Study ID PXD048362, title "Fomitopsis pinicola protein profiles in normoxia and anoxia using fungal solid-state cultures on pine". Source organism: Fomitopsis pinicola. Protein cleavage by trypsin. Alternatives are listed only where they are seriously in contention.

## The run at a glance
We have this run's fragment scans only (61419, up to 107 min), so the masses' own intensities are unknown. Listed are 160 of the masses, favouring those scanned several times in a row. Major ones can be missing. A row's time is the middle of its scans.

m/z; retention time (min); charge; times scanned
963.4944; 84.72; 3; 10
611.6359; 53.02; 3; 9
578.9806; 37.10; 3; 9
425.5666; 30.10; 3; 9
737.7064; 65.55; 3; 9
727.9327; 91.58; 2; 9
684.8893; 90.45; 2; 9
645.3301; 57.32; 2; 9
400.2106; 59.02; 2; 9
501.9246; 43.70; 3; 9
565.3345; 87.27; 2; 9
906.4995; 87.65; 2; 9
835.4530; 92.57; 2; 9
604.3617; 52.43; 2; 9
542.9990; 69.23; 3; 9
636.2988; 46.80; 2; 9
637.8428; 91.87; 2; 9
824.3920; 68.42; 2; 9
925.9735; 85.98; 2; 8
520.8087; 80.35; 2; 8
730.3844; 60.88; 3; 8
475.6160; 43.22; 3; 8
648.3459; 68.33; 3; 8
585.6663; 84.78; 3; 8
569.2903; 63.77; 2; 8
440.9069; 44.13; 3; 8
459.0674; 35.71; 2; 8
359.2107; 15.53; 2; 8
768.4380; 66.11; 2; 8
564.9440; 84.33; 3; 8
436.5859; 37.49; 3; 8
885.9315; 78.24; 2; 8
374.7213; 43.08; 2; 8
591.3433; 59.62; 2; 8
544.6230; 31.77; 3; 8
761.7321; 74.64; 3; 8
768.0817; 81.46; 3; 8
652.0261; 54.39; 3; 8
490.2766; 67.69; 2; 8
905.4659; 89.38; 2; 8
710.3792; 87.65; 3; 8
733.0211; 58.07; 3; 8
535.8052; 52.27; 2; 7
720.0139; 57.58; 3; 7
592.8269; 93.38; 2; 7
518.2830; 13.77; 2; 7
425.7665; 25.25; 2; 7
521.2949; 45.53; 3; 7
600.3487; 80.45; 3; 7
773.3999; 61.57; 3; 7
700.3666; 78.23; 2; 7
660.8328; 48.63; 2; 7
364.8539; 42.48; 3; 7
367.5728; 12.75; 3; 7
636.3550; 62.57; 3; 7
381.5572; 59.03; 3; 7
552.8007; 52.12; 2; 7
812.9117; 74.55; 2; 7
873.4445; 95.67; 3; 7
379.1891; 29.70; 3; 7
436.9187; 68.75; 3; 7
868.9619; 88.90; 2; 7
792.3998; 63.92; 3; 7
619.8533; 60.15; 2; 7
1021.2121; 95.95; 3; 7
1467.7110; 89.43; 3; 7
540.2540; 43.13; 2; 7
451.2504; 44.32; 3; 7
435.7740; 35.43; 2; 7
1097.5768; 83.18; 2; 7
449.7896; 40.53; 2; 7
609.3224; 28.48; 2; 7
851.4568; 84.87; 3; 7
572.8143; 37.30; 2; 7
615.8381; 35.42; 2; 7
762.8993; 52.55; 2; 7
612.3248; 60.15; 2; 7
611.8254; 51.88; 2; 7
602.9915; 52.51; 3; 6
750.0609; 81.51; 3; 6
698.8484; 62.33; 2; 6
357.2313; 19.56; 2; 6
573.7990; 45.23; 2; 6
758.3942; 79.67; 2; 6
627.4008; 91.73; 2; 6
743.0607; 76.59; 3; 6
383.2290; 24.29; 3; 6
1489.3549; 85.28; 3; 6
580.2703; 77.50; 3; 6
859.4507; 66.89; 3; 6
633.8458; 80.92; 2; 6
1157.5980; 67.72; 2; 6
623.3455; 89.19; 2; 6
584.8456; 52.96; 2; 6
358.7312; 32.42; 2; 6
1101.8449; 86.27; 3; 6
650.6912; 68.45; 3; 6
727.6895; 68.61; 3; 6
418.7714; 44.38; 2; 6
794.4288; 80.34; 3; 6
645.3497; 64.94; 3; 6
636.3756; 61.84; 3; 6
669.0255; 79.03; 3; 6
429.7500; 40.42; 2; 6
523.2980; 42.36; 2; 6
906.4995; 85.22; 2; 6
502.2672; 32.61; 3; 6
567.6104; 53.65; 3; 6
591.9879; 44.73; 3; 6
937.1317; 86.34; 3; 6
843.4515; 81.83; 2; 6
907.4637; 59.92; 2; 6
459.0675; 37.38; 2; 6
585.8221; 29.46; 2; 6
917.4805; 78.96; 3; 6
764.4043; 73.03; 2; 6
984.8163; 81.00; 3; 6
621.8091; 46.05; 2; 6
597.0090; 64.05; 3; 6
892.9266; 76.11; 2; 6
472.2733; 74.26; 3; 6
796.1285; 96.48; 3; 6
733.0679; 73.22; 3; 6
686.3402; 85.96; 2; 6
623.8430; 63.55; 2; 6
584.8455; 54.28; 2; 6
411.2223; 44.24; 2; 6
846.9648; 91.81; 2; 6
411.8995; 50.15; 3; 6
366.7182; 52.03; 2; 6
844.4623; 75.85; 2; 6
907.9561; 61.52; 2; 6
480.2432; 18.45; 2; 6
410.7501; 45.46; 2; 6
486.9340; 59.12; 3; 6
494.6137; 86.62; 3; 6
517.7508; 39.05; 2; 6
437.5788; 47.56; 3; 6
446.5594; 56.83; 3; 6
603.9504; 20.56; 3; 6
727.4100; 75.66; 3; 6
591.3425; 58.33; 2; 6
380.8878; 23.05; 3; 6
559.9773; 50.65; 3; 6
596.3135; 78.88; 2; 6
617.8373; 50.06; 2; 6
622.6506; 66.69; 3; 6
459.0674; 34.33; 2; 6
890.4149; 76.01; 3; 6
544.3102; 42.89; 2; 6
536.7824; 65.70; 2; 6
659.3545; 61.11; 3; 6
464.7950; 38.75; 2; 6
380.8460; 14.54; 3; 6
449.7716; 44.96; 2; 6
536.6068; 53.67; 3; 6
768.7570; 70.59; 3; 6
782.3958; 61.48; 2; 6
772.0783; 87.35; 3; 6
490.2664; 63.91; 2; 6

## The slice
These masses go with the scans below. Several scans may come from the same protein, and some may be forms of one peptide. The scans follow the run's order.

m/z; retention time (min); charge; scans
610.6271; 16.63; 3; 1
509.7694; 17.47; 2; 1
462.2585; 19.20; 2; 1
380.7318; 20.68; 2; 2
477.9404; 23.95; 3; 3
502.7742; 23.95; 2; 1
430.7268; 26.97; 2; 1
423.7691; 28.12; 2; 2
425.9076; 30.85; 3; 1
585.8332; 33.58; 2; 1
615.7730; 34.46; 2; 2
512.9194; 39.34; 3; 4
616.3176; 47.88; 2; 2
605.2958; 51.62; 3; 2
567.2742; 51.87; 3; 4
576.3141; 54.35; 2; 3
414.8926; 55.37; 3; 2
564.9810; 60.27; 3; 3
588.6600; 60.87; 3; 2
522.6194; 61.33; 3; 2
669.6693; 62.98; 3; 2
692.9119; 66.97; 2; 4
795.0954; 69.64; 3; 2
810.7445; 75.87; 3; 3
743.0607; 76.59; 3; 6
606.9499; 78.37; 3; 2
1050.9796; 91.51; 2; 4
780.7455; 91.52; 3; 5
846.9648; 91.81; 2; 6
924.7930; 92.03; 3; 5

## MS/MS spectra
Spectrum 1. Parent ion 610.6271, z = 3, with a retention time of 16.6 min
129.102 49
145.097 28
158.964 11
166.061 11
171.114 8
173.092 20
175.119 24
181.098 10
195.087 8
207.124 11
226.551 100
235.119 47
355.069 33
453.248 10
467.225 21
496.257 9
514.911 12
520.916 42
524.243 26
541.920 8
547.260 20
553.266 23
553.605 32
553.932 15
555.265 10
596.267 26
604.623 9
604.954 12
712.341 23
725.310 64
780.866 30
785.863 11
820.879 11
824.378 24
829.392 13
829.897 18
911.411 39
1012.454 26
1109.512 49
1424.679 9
Peak annotations: 145.10 = a2; 173.09 = b2; 175.12 = y1; 195.09 = internal-HG; 207.12 = internal-PH-28; 235.12 = internal-PH; 467.23 = y3; 520.92 = y13^3; 553.27 = y14^3; 553.61 = y14^3+i; 555.27 = y9^2; 596.27 = y4; 604.62 = prec-18^3; 604.95 = prec-17^3; 712.34 = y12^2; 725.31 = y5; 780.87 = y13^2; 820.88 = y14-17^2; 824.38 = y6; 829.39 = y14^2; 829.90 = y14^2+i; 911.41 = y7; 1012.45 = y8; 1109.51 = y9
Proposed sequence: ATPHGEKPTSVEEYER
How sure: 99%

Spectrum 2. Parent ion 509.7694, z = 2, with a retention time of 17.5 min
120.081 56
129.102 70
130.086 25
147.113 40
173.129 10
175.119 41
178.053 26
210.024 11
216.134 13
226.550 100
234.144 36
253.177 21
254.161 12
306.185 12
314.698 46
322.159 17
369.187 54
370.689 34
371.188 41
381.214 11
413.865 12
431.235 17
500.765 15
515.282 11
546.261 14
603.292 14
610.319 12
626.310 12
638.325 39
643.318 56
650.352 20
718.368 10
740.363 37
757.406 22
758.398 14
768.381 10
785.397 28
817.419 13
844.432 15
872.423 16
Peak annotations: 120.08 = immonium F; 129.10 = y1-18; 130.09 = y1-17; 147.11 = y1; 216.13 = y2-18; 234.14 = y2; 254.16 = b2; 369.19 = b3; 381.21 = y3; 500.77 = prec-18^2; 638.33 = b6; 650.35 = y6; 785.40 = b7; 844.43 = a8; 872.42 = b8
Proposed sequence: RPDPTAFSK
How sure: 99%

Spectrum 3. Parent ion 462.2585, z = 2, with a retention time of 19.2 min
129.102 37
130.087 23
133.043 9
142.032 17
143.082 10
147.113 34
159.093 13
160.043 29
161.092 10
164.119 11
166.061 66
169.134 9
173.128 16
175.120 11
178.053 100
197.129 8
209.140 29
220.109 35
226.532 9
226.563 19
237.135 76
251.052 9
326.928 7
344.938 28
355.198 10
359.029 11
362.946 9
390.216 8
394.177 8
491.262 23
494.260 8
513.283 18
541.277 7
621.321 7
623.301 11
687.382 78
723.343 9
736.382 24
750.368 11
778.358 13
Peak annotations: 129.10 = y1-18; 130.09 = y1-17; 147.11 = y1; 159.09 = immonium W; 209.14 = a2; 237.14 = b2; 355.20 = internal-PVTG; 390.22 = y3; 491.26 = y4; 541.28 = internal-PVTGW; 687.38 = y6
Proposed sequence: VHPVTGWK
How sure: 98%

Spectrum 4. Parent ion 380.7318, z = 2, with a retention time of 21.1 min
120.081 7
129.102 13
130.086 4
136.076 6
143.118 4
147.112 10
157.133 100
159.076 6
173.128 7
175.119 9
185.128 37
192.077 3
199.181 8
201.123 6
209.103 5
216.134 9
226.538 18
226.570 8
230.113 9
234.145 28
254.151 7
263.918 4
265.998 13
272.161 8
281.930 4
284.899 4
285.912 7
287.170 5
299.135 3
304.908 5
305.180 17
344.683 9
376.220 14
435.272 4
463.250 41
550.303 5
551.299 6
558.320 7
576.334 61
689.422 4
Peak annotations: 129.10 = y1-18; 130.09 = y1-17; 147.11 = y1; 157.13 = a2; 159.08 = internal-SA; 173.13 = internal-LS-28; 185.13 = b2; 201.12 = internal-LS; 216.13 = y2-18; 230.11 = internal-SAA; 234.15 = y2; 254.15 = internal-LSA-18; 272.16 = internal-LSA; 287.17 = y3-18; 305.18 = y3; 376.22 = y4; 463.25 = y5; 558.32 = y6-18; 576.33 = y6; 689.42 = y7
Proposed sequence: ALLSAASK
How sure: 99%

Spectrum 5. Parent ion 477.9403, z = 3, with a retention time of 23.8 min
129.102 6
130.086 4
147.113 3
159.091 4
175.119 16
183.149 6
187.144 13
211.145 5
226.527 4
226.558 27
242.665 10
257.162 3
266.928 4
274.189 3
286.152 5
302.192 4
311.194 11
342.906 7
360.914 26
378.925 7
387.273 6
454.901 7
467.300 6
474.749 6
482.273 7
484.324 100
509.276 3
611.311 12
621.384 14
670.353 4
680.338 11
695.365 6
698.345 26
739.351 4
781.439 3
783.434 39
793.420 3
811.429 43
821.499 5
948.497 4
Peak annotations: 175.12 = y1; 183.15 = internal-PI-28; 211.15 = internal-PI; 242.67 = y4^2; 257.16 = y2-17; 274.19 = y2; 286.15 = b2; 311.19 = y5^2; 387.27 = y3; 467.30 = y4-17; 474.75 = b8^2; 482.27 = b4; 484.32 = y4; 611.31 = b5; 621.38 = y5; 670.35 = a6; 680.34 = b6-18; 698.35 = b6; 783.43 = a7; 793.42 = b7-18; 811.43 = b7; 821.50 = y7; 948.50 = b8
Proposed sequence: REPVESIHPIVR
How sure: 99%

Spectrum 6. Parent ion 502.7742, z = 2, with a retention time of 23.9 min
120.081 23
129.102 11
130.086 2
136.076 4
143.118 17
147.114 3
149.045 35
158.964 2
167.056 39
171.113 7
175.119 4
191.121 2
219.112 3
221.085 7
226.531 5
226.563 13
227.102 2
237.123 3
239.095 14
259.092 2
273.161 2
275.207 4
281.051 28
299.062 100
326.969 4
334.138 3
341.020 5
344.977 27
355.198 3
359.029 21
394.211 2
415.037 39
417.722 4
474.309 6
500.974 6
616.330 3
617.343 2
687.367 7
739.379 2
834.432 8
Peak annotations: 120.08 = immonium F; 129.10 = y1-18; 130.09 = y1-17; 143.12 = a2; 147.11 = y1; 171.11 = b2; 275.21 = y2; 417.72 = y7^2; 616.33 = y5; 687.37 = y6; 834.43 = y7
Proposed sequence: GLFADPEKK
How sure: 99%

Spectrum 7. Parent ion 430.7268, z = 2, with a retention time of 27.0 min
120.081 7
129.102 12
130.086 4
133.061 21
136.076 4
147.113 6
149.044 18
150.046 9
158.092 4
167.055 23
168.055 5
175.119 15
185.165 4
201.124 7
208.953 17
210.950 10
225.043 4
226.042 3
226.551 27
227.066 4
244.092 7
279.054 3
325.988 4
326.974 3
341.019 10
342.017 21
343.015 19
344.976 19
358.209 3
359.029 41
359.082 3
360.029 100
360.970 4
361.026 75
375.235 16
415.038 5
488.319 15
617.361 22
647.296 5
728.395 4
Peak annotations: 158.09 = y1-17; 175.12 = y1; 227.07 = b2-17; 244.09 = b2; 358.21 = y3-17; 375.24 = y3; 488.32 = y4; 617.36 = y5; 728.40 = y6-17
Proposed sequence: DQEISIR
How sure: 95%

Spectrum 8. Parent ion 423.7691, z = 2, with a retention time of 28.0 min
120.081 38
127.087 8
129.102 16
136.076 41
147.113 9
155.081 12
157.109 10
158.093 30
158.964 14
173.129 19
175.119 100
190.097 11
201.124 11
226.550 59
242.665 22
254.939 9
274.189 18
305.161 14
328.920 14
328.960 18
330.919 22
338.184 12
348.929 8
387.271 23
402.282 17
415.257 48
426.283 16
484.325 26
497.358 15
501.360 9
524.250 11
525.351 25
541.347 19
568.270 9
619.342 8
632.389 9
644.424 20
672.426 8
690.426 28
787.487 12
Peak annotations: 120.08 = immonium F; 157.11 = y1-18; 158.09 = y1-17; 175.12 = y1; 305.16 = y2-17; 415.26 = prec-17^2; 426.28 = b4; 497.36 = a5; 525.35 = b5; 644.42 = a6; 672.43 = b6; 690.43 = y6
Proposed sequence: RGLVVFR
How sure: 90%

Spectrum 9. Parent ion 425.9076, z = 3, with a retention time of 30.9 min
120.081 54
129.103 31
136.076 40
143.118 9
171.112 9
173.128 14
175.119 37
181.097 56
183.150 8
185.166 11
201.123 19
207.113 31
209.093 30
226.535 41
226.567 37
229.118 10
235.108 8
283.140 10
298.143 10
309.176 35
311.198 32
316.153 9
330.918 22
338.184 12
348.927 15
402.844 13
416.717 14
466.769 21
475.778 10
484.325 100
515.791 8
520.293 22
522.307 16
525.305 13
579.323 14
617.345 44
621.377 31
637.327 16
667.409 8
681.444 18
Compared with scan 5, the neutral mass is about 156.10 Da lighter. The peaks in common include that scan's y1, y4, y5 and y5^2.
Peak annotations: 175.12 = y1; 209.09 = b2-18; 298.14 = internal-VES-18; 311.20 = y5^2; 316.15 = internal-VES; 338.18 = internal-SIH; 466.77 = y8-18^2; 475.78 = y8^2; 484.33 = y4; 525.31 = y9^2; 621.38 = y5; 637.33 = b6-18
Proposed sequence: EPVESIHPIVR
How sure: 75%

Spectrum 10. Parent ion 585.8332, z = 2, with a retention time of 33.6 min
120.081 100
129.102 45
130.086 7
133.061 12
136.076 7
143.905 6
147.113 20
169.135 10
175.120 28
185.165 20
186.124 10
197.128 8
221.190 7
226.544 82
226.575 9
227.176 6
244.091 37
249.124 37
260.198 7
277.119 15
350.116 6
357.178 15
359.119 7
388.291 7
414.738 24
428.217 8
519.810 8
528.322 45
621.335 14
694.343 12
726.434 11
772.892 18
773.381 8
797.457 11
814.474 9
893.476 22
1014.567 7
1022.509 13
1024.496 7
Peak annotations: 175.12 = y1; 244.09 = b2; 357.18 = b3; 428.22 = b4; 519.81 = y9-17^2; 528.32 = y9^2; 726.43 = y6-17; 797.46 = y7-17
Proposed sequence: DQLALEVARR
How sure: 85%

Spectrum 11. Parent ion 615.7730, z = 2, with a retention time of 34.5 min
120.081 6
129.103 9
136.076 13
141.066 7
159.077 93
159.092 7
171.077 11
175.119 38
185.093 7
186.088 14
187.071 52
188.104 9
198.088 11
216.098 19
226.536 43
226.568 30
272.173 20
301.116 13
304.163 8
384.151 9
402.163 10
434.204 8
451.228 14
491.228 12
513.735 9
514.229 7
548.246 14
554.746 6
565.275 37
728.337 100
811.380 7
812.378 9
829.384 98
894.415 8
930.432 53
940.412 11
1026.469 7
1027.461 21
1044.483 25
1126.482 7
Peak annotations: 120.08 = immonium F; 136.08 = immonium Y; 159.08 = a2; 175.12 = y1; 186.09 = internal-AN; 187.07 = b2; 188.10 = internal-NT-28; 198.09 = internal-NT-18; 216.10 = internal-NT; 301.12 = b3; 304.16 = y2; 384.15 = b4-18; 402.16 = b4; 434.20 = y3-17; 451.23 = y3; 513.74 = y8-18^2; 514.23 = y8-17^2; 548.25 = y4-17; 565.28 = y4; 728.34 = y5; 811.38 = y6-18; 829.38 = y6; 930.43 = y7; 1026.47 = y8-18; 1027.46 = y8-17; 1044.48 = y8
Proposed sequence: DANTTYNFER
How sure: 99%

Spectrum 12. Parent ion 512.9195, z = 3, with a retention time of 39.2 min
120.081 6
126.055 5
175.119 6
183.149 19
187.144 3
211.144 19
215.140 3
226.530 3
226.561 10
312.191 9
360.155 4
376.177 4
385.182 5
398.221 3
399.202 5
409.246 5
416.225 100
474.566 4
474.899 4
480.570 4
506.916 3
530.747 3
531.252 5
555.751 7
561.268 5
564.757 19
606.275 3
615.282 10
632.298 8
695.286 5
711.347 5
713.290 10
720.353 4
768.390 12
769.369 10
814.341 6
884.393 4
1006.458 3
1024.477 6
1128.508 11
Peak annotations: 120.08 = immonium F; 175.12 = y1; 183.15 = internal-PL-28; 187.14 = internal-LT-28; 211.14 = internal-PL; 215.14 = internal-LT; 312.19 = internal-PLT; 360.16 = internal-PFD; 376.18 = y7-18^2; 385.18 = y7^2; 398.22 = y4-18; 399.20 = y4-17; 409.25 = b4; 416.23 = y4; 480.57 = y13^3; 506.92 = prec-18^3; 531.25 = y5; 555.75 = y10-18^2; 561.27 = b10^2; 564.76 = y10^2; 606.28 = y11-18^2; 615.28 = y11^2; 632.30 = y6; 711.35 = y13-18^2; 713.29 = internal-PFDHTD; 720.35 = y13^2; 768.39 = b7; 769.37 = y7; 884.39 = y8; 1128.51 = y10
Proposed sequence: PPLTPFDHTDPGSR
How sure: 98%

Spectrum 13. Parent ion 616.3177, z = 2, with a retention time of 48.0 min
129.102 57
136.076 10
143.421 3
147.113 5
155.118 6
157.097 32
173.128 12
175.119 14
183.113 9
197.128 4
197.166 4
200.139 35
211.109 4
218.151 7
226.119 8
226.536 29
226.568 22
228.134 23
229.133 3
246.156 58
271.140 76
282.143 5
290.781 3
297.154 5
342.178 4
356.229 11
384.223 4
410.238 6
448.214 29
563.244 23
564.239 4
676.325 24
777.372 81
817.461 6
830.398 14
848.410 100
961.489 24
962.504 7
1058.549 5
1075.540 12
Peak annotations: 129.10 = a2; 157.10 = b2; 175.12 = y1; 200.14 = internal-NL-28; 228.13 = internal-NL; 246.16 = y2; 271.14 = b3; 356.23 = a4; 384.22 = b4; 448.21 = y4; 563.24 = y5; 676.33 = y6; 777.37 = y7; 830.40 = y8-18; 848.41 = y8; 961.49 = y9; 1075.54 = y10
Proposed sequence: GVNLATLDSDAR
How sure: 99%

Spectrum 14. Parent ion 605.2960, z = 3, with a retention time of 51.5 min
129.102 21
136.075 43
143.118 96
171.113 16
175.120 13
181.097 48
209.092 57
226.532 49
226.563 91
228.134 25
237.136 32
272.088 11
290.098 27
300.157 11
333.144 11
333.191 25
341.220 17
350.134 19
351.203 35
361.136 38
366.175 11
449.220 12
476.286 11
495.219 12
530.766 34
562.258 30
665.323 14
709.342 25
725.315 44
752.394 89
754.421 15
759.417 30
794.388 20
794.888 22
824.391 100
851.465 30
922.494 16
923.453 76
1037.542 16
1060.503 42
Peak annotations: 136.08 = immonium Y; 175.12 = y1; 209.09 = b2-18; 300.16 = internal-GLE; 333.19 = y3; 366.18 = internal-EVH; 495.22 = internal-EEVH; 530.77 = y9^2; 562.26 = y5; 709.34 = y12^2; 725.32 = y6; 794.39 = y14^2; 794.89 = y14^2+i; 824.39 = y7; 923.45 = y8; 1060.50 = y9
Proposed sequence: EPGLEEVHVVYNDASR
How sure: 99%

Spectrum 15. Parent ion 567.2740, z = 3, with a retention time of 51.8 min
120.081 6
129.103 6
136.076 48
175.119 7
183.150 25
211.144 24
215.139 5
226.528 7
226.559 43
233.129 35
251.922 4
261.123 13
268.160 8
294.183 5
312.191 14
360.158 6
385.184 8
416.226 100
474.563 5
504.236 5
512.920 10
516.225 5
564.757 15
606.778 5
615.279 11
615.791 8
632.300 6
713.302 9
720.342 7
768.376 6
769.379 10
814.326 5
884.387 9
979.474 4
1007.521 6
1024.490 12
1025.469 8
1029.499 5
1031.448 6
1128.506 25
Relative to scan 12, the neutral mass is about 163.06 Da heavier. The peaks in common include scan 12's y4, y6, y7^2, y8, y10, y10^2, y11^2 and y13^2.
Peak annotations: 120.08 = immonium F; 136.08 = immonium Y; 175.12 = y1; 183.15 = internal-PL-28; 211.14 = internal-PL; 215.14 = internal-LT; 233.13 = a2; 261.12 = b2; 294.18 = internal-PLT-18; 312.19 = internal-PLT; 360.16 = internal-PFD; 385.18 = y7^2; 416.23 = y4; 512.92 = y14^3; 516.23 = y9^2; 564.76 = y10^2; 615.28 = y11^2; 632.30 = y6; 720.34 = y13^2; 884.39 = y8; 1031.45 = y9; 1128.51 = y10
Proposed sequence: YPPLTPFDHTDPGSR
How sure: 99%

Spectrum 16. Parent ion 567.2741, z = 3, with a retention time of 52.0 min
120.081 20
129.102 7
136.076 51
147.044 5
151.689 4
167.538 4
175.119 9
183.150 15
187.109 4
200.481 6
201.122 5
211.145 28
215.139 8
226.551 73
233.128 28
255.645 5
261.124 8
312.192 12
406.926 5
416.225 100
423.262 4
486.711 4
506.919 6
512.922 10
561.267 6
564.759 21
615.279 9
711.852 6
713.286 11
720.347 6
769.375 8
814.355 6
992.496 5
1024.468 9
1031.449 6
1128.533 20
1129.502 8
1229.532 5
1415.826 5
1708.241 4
Same precursor as scan 15 and at about the same time. Shared peaks include scan 15's b2, y1, y4, y9, y10^2, y11^2, y13^2 and y14^3.
Peak annotations: 120.08 = immonium F; 136.08 = immonium Y; 175.12 = y1; 183.15 = internal-PL-28; 211.15 = internal-PL; 215.14 = internal-LT; 233.13 = a2; 261.12 = b2; 312.19 = internal-PLT; 416.23 = y4; 512.92 = y14^3; 561.27 = prec-18^3; 564.76 = y10^2; 615.28 = y11^2; 713.29 = internal-PFDHTD; 720.35 = y13^2; 1031.45 = y9; 1229.53 = y11
Proposed sequence: YPPLTPFDHTDPGSR
How sure: 90%

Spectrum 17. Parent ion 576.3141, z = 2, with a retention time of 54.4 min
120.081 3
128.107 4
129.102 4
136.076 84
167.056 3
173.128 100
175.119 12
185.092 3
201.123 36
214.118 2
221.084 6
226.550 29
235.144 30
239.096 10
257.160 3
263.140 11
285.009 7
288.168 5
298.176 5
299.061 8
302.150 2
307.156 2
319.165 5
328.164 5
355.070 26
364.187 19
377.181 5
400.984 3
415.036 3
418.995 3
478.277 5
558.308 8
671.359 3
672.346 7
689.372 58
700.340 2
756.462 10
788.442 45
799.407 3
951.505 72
Peak annotations: 120.08 = immonium F; 136.08 = immonium Y; 173.13 = a2; 175.12 = y1; 201.12 = b2; 214.12 = internal-VN; 235.14 = internal-YV-28; 257.16 = y2-17; 263.14 = internal-YV; 288.17 = y5^2; 302.15 = internal-PGF; 364.19 = b3; 377.18 = internal-YVN; 478.28 = y4; 558.31 = y5-17; 672.35 = y6-17; 689.37 = y6; 788.44 = y7; 951.51 = y8
Proposed sequence: SIYVNPGFVR
How sure: 99%

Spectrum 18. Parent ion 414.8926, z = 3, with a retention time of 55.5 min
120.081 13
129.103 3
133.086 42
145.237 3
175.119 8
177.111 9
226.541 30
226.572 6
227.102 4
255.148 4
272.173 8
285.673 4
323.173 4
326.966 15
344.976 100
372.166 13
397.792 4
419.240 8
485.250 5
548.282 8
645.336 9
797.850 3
Peak annotations: 120.08 = immonium F; 175.12 = y1; 255.15 = y2-17; 272.17 = y2; 323.17 = y5^2; 372.17 = b3; 419.24 = y3; 485.25 = b4; 548.28 = y4; 645.34 = y5
Proposed sequence: YAHLLPEFPR
How sure: 99%

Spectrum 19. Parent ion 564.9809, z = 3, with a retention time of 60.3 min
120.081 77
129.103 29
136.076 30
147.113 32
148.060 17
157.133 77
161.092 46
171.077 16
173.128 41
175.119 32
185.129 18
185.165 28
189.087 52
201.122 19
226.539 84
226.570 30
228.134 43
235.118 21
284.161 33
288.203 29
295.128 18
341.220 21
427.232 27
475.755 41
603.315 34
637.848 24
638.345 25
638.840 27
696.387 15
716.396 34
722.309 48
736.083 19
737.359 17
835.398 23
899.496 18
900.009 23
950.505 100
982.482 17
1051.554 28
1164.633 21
Peak annotations: 161.09 = a2; 171.08 = b2-18; 173.13 = internal-SI-28; 175.12 = y1; 189.09 = b2; 201.12 = internal-SI; 228.13 = internal-VQ; 235.12 = internal-PH; 284.16 = b3-18; 288.20 = y2; 341.22 = internal-IVQ; 427.23 = y7^2; 475.76 = y8^2; 603.32 = y5; 637.85 = y11-18^2; 638.35 = y11-17^2; 638.84 = b12^2; 696.39 = y12^2; 716.40 = y6; 950.51 = y8; 1051.55 = y9; 1164.63 = y10
Proposed sequence: TSIVQLTPHLGEEIR
How sure: 99%

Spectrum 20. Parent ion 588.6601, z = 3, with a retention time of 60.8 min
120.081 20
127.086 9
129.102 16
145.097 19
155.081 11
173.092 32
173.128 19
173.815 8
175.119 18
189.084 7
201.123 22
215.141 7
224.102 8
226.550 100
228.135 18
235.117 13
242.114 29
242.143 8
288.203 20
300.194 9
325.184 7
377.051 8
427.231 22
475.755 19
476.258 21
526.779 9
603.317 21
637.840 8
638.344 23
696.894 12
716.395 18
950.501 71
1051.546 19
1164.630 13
Against scan 19, the neutral mass is about 71.04 Da heavier. Recurring here: that scan's y2, y5, y6, y7^2, y8, y8^2, y9 and y10.
Peak annotations: 145.10 = a2; 155.08 = b2-18; 173.09 = b2; 173.13 = internal-SI-28; 175.12 = y1; 201.12 = internal-SI; 228.14 = internal-VQ; 235.12 = internal-PH; 242.11 = b3-18; 288.20 = y2; 300.19 = internal-SIV; 427.23 = y7^2; 475.76 = y8^2; 476.26 = y8^2+i; 603.32 = y5; 637.84 = y11-18^2; 638.34 = y11-17^2; 716.40 = y6; 950.50 = y8; 1051.55 = y9; 1164.63 = y10
Proposed sequence: ATSIVQLTPHLGEEIR
How sure: 99%

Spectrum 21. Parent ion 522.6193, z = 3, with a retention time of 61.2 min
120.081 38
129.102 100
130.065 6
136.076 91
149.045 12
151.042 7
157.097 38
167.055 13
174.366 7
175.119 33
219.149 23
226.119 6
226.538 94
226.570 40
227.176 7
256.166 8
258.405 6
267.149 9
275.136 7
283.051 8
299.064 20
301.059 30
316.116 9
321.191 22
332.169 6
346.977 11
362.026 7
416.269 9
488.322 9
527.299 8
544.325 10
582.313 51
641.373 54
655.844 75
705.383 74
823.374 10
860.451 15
Peak annotations: 120.08 = immonium F; 129.10 = a2; 157.10 = b2; 175.12 = y1; 256.17 = b3; 488.32 = y4; 582.31 = y9^2; 655.84 = y10^2; 705.38 = y11^2; 860.45 = y7
Proposed sequence: GVVFFRDQEISIR
How sure: 99%

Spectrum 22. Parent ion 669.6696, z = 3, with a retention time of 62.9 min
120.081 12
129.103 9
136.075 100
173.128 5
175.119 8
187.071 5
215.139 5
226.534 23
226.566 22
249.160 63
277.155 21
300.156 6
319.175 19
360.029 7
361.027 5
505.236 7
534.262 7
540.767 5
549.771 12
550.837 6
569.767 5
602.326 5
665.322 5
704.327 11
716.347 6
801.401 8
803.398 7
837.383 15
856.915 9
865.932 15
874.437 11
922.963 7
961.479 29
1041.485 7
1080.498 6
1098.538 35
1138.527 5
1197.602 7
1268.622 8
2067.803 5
Peak annotations: 136.08 = immonium Y; 175.12 = y1; 187.07 = internal-EG; 249.16 = a2; 277.16 = b2; 300.16 = internal-LEG; 319.18 = y3; 505.24 = y5; 540.77 = y11-18^2; 549.77 = y11^2; 704.33 = y7; 716.35 = y14^2; 801.40 = y16^2; 803.40 = y8; 856.92 = y17-18^2; 865.93 = y17^2; 874.44 = y9; 961.48 = y10; 1080.50 = y11-18; 1098.54 = y11; 1197.60 = y12; 1268.62 = y13
Proposed sequence: YLEGLYAVHSAVAQADGSR
How sure: 99%

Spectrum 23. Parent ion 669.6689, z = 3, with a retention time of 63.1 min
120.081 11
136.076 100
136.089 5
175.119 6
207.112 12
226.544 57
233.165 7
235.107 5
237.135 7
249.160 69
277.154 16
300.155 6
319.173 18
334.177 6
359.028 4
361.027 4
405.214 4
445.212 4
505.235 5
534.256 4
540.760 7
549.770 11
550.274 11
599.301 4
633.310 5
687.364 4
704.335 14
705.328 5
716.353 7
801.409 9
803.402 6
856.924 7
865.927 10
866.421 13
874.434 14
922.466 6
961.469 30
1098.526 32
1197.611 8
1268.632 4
The same precursor as scan 22 and at about the same time. Recurring here: that scan's y10, y11, y11^2, y12, y13, y14^2, y16^2 and y17^2.
Peak annotations: 136.08 = immonium Y; 175.12 = y1; 207.11 = internal-YA-28; 235.11 = internal-YA; 237.14 = internal-VH; 249.16 = a2; 277.15 = b2; 300.16 = internal-LEG; 319.17 = y3; 334.18 = internal-GLY; 405.21 = internal-GLYA; 445.21 = b4-18; 505.24 = y5; 540.76 = y11-18^2; 549.77 = y11^2; 550.27 = y11^2+i; 599.30 = y12^2; 704.34 = y7; 716.35 = y14^2; 801.41 = y16^2; 803.40 = y8; 856.92 = y17-18^2; 865.93 = y17^2; 866.42 = y17^2+i; 874.43 = y9; 922.47 = y18^2; 961.47 = y10; 1098.53 = y11; 1197.61 = y12; 1268.63 = y13
Proposed sequence: YLEGLYAVHSAVAQADGSR
How sure: 99%

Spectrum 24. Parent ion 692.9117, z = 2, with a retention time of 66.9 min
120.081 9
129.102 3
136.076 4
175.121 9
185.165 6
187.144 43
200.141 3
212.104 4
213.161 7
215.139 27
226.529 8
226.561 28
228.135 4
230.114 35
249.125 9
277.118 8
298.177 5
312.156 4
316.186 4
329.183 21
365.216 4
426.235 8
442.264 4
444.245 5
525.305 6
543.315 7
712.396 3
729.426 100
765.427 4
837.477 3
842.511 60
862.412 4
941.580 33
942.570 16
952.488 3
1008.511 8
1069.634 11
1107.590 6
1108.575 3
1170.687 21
Peak annotations: 175.12 = y1; 185.17 = internal-VL-28; 187.14 = a2; 200.14 = internal-QV-28; 212.10 = internal-TQ-18; 213.16 = internal-VL; 215.14 = b2; 228.14 = internal-QV; 230.11 = internal-TQ; 298.18 = b3-18; 316.19 = b3; 329.18 = internal-TQV; 365.22 = y7^2; 426.24 = b4-18; 442.26 = internal-ITQV; 444.25 = b4; 525.31 = b5-18; 543.32 = b5; 712.40 = y7-17; 729.43 = y7; 842.51 = y8; 941.58 = y9; 1069.63 = y10; 1170.69 = y11
Proposed sequence: TITQVLPSAVSLR
How sure: 99%

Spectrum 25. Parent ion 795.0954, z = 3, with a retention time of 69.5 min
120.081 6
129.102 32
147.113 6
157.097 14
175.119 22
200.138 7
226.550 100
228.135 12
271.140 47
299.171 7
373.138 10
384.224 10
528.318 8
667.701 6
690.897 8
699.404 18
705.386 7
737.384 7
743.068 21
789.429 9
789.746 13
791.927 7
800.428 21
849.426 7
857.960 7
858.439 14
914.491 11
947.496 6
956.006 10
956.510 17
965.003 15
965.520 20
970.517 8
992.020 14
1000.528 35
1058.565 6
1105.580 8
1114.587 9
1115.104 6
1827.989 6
Against scan 13, the neutral mass is about 1151.64 Da heavier. Shared peaks include that scan's b2, b3, b4 and y1. Moved by the same mass: scan 13's y6 to 1827.99 (y16 here).
Peak annotations: 129.10 = a2; 157.10 = b2; 175.12 = y1; 200.14 = internal-NL-28; 228.14 = internal-NL; 271.14 = b3; 299.17 = internal-NLA; 384.22 = b4; 528.32 = y9^2; 690.90 = y12-17^2; 699.40 = y12^2; 743.07 = y20^3; 789.43 = prec-17^3; 791.93 = y14-17^2; 800.43 = y14^2; 849.43 = y15-17^2; 857.96 = y15^2; 914.49 = y16^2; 956.01 = y17-18^2; 956.51 = y17-17^2; 965.00 = y17^2; 992.02 = y18-17^2; 1000.53 = y18^2; 1105.58 = y20-17^2; 1827.99 = y16
Proposed sequence: GVNLATLDSDARDQLALEVARR
How sure: 90%

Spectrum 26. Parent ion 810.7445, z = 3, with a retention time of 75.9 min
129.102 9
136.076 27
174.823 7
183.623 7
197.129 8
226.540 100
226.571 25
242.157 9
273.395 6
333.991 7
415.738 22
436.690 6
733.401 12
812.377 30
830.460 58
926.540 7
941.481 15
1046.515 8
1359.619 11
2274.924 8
Peak annotations: 129.10 = y1-18; 136.08 = immonium Y; 415.74 = y8^2; 733.40 = y7; 830.46 = y8; 941.48 = y9-17; 1359.62 = b11
Proposed sequence: LELWHSDVSYELQPPSTTSLK
How sure: 60%

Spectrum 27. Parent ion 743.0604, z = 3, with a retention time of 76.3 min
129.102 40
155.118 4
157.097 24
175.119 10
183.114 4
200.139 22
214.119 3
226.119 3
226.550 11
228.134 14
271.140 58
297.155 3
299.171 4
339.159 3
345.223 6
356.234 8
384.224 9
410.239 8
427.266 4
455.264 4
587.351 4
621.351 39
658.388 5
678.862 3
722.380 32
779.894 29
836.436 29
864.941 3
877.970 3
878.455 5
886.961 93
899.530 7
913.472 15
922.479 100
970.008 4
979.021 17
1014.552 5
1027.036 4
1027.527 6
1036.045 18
Against scan 25, the neutral mass is about 156.11 Da lighter. The peaks in common include that scan's b2, b3, b4 and y1. Moved by the same mass, divided by the ion's charge: scan 25's y12^2 to 621.35 (y11^2 here), y14^2 to 722.38 (y13^2 here), y15^2 to 779.89 (y14^2 here), y16^2 to 836.44 (y15^2 here), y17^2 to 886.96 (y16^2 here).
Peak annotations: 129.10 = a2; 157.10 = b2; 175.12 = y1; 200.14 = internal-NL-28; 214.12 = internal-VN; 228.13 = internal-NL; 271.14 = b3; 299.17 = internal-NLA; 345.22 = y3; 384.22 = b4; 427.27 = a5; 455.26 = b5; 587.35 = y5; 621.35 = y11^2; 658.39 = y6; 678.86 = y12^2; 722.38 = y13^2; 779.89 = y14^2; 836.44 = y15^2; 878.46 = y16-17^2; 886.96 = y16^2; 899.53 = y8; 913.47 = y17-18^2; 922.48 = y17^2; 970.01 = y18-18^2; 979.02 = y18^2; 1014.55 = y9; 1027.04 = b20^2; 1027.53 = y19-17^2; 1036.05 = y19^2
Proposed sequence: GVNLATLDSDARDQLALEVAR
How sure: 99%

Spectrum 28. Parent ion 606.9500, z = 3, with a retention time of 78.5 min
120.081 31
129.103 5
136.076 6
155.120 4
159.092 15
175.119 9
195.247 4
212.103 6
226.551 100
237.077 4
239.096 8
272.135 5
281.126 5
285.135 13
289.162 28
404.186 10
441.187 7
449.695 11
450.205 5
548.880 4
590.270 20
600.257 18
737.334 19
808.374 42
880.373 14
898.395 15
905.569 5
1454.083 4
Peak annotations: 120.08 = immonium F; 159.09 = immonium W; 175.12 = y1; 212.10 = internal-PN; 272.14 = y2-17; 285.14 = b2; 289.16 = y2; 404.19 = y3; 441.19 = b7-17^2; 449.70 = b7^2; 590.27 = y4; 600.26 = b4; 737.33 = y5; 808.37 = y6; 880.37 = b7-18; 898.40 = b7
Proposed sequence: FHWEPNSIAFWDNR
How sure: 99%

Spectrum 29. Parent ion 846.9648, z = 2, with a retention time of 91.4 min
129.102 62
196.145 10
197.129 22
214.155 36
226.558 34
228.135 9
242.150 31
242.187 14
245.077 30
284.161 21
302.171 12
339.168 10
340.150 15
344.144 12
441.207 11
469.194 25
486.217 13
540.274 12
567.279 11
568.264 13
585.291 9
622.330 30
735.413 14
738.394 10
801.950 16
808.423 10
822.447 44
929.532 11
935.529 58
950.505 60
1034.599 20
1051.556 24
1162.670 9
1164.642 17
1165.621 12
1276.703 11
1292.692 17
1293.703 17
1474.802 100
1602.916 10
Same neutral mass as scan 19, at another charge, but 31 min later. The peaks in common include that scan's y8, y9 and y10.
Peak annotations: 284.16 = b3-18; 302.17 = b3; 585.29 = y5-18; 950.51 = y8; 1051.56 = y9; 1164.64 = y10; 1276.70 = b12; 1292.69 = y11; 1293.70 = y11+i
Proposed sequence: TSIVQLTPHLGEEIR
How sure: 90%

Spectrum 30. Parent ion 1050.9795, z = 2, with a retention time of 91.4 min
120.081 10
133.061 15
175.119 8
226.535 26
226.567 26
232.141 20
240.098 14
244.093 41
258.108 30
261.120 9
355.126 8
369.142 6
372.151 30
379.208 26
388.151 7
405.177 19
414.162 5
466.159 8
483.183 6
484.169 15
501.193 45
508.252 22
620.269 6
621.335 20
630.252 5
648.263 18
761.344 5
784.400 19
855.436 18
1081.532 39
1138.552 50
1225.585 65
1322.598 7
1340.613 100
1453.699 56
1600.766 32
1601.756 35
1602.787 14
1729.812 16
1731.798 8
Peak annotations: 120.08 = immonium F; 175.12 = y1; 232.14 = y2; 240.10 = internal-QE-18; 244.09 = b2; 258.11 = internal-QE; 355.13 = b3-17; 372.15 = b3; 379.21 = y3; 405.18 = internal-QEF; 483.18 = b4-18; 484.17 = b4-17; 501.19 = b4; 508.25 = y4; 620.27 = a5; 621.34 = y5; 630.25 = b5-18; 648.26 = b5; 761.34 = b6; 784.40 = y6; 855.44 = y7; 1081.53 = y9; 1138.55 = y10; 1225.59 = y11; 1322.60 = y12-18; 1340.61 = y12; 1453.70 = y13; 1600.77 = y14; 1729.81 = y15
Proposed sequence: DQQEFIDSGPEAYLEFGR
How sure: 99%

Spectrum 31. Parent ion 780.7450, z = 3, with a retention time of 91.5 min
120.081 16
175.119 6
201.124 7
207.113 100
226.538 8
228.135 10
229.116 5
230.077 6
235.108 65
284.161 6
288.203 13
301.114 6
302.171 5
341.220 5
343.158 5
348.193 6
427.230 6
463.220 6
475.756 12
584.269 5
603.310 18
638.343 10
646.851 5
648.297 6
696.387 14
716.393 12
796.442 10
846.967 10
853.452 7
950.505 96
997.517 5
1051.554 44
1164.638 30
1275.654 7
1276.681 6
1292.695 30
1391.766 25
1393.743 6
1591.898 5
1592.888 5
Relative to scan 20, the neutral mass is about 576.25 Da heavier. Recurring here: scan 20's y2, y5, y6, y7^2, y8, y8^2, y9 and y10.
Peak annotations: 120.08 = immonium F; 175.12 = y1; 201.12 = internal-SI; 207.11 = a2; 228.14 = internal-VQ; 229.12 = internal-LD; 230.08 = internal-DN; 235.11 = b2; 284.16 = internal-TSI-18; 288.20 = y2; 301.11 = internal-DNA; 302.17 = internal-TSI; 341.22 = internal-IVQ; 348.19 = b3; 427.23 = y7^2; 463.22 = b4; 475.76 = y8^2; 603.31 = y5; 638.34 = y11-17^2; 646.85 = y11^2; 648.30 = b6; 696.39 = y12^2; 716.39 = y6; 796.44 = y14^2; 846.97 = y15^2; 853.45 = y7; 950.51 = y8; 1051.55 = y9; 1164.64 = y10; 1292.70 = y11; 1391.77 = y12
Proposed sequence: SFLDNATSIVQLTPHLGEEIR
How sure: 99%

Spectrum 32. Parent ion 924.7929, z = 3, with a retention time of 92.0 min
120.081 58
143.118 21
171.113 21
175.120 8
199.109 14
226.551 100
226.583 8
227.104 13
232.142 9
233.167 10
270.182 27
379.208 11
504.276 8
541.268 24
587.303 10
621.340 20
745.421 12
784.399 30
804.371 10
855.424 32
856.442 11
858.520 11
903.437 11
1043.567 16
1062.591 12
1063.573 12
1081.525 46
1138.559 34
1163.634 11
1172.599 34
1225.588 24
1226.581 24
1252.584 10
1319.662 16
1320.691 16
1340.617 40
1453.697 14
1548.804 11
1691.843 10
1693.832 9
Relative to scan 30, the neutral mass is about 671.41 Da heavier. Shared peaks include scan 30's y5, y6, y7, y9, y10, y11, y12 and y13. Moved by the same mass: scan 30's b3 to 1043.57 (b9 here), b4 to 1172.60 (b10 here), b5 to 1319.66 (b11 here).
Peak annotations: 120.08 = immonium F; 143.12 = a2; 171.11 = b2; 175.12 = y1; 199.11 = internal-PE-28; 227.10 = internal-PE; 232.14 = y2; 270.18 = b3; 379.21 = y3; 541.27 = y9^2; 621.34 = y5; 784.40 = y6; 855.42 = y7; 1043.57 = b9; 1081.53 = y9; 1138.56 = y10; 1172.60 = b10; 1225.59 = y11; 1226.58 = y11+i; 1319.66 = b11; 1340.62 = y12; 1453.70 = y13; 1691.84 = b15
Proposed sequence: GLVVFRDQQEFIDSGPEAYLEFGR
How sure: 99%

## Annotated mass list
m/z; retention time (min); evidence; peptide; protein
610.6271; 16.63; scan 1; ATPHGEKPTSVEEYER; TauD/TfdA-like domain-containing protein (S8FU14)
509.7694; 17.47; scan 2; RPDPTAFSK; TauD/TfdA-like domain-containing protein (S8FU14)
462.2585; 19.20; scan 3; VHPVTGWK; TauD/TfdA-like domain-containing protein (S8FU14)
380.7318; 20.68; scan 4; ALLSAASK; TauD/TfdA-like domain-containing protein (S8FU14)
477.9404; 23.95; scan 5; REPVESIHPIVR; TauD/TfdA-like domain-containing protein (S8FU14)
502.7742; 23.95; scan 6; GLFADPEKK; TauD/TfdA-like domain-containing protein (S8FU14)
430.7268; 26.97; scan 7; DQEISIR; TauD/TfdA-like domain-containing protein (S8FU14)
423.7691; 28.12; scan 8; RGLVVFR; TauD/TfdA-like domain-containing protein (S8FT35)
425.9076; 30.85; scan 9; EPVESIHPIVR (uncertain); TauD/TfdA-like domain-containing protein (S8FU14), if the peptide is right
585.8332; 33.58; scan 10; DQLALEVARR; TauD/TfdA-like domain-containing protein (S8FT35)
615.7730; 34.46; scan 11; DANTTYNFER; TauD/TfdA-like domain-containing protein (S8FT35)
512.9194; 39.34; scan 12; PPLTPFDHTDPGSR; TauD/TfdA-like domain-containing protein (S8FT35)
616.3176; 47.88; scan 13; GVNLATLDSDAR; TauD/TfdA-like domain-containing protein (S8FT35)
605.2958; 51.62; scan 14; EPGLEEVHVVYNDASR; TauD/TfdA-like domain-containing protein (S8FU14)
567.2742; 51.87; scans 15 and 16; YPPLTPFDHTDPGSR; TauD/TfdA-like domain-containing protein (S8FT35)
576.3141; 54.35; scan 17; SIYVNPGFVR; TauD/TfdA-like domain-containing protein (S8FU14)
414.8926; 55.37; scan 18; YAHLLPEFPR; TauD/TfdA-like domain-containing protein (S8FT35)
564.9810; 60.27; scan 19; TSIVQLTPHLGEEIR; TauD/TfdA-like domain-containing protein (S8FT35)
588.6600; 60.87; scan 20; ATSIVQLTPHLGEEIR; TauD/TfdA-like domain-containing protein (S8FT35)
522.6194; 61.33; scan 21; GVVFFRDQEISIR; TauD/TfdA-like domain-containing protein (S8FU14)
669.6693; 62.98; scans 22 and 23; YLEGLYAVHSAVAQADGSR; TauD/TfdA-like domain-containing protein (S8FU14)
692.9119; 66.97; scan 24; TITQVLPSAVSLR; TauD/TfdA-like domain-containing protein (S8FT35)
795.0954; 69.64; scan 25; GVNLATLDSDARDQLALEVARR; TauD/TfdA-like domain-containing protein (S8FT35)
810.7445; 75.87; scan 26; LELWHSDVSYELQPPSTTSLK (uncertain); TauD/TfdA-like domain-containing protein (S8FU14), if the peptide is right
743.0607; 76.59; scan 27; GVNLATLDSDARDQLALEVAR; TauD/TfdA-like domain-containing protein (S8FT35)
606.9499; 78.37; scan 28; FHWEPNSIAFWDNR; TauD/TfdA-like domain-containing protein (S8FU14)
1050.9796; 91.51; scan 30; DQQEFIDSGPEAYLEFGR; TauD/TfdA-like domain-containing protein (S8FT35)
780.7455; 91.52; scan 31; SFLDNATSIVQLTPHLGEEIR; TauD/TfdA-like domain-containing protein (S8FT35)
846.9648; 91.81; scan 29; TSIVQLTPHLGEEIR; TauD/TfdA-like domain-containing protein (S8FT35)
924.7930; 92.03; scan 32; GLVVFRDQQEFIDSGPEAYLEFGR; TauD/TfdA-like domain-containing protein (S8FT35)

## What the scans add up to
- Scans 1, 2, 3, 4, 5, 6, 7, 14, 17, 21, 22, 23 and 28: 12 peptides of TauD/TfdA-like domain-containing protein (FOMPIDRAFT_1059637, S8FU14, Fomitopsis schrenkii). These scans cover residues 73-89, 125-137, 160-184, 235-253, 261-290, 321-334 and 354-369 of its 415 residues. Scans 9 and 26 may belong here too.
- Scans 8, 10, 11, 12, 13, 15, 16, 18, 19, 20, 24, 25, 27, 29, 30, 31 and 32: 15 peptides of TauD/TfdA-like domain-containing protein (FOMPIDRAFT_1046262, S8FT35, Fomitopsis schrenkii). These scans cover residues 7-19, 39-48, 52-66, 75-141 and 167-176 of its 380 residues.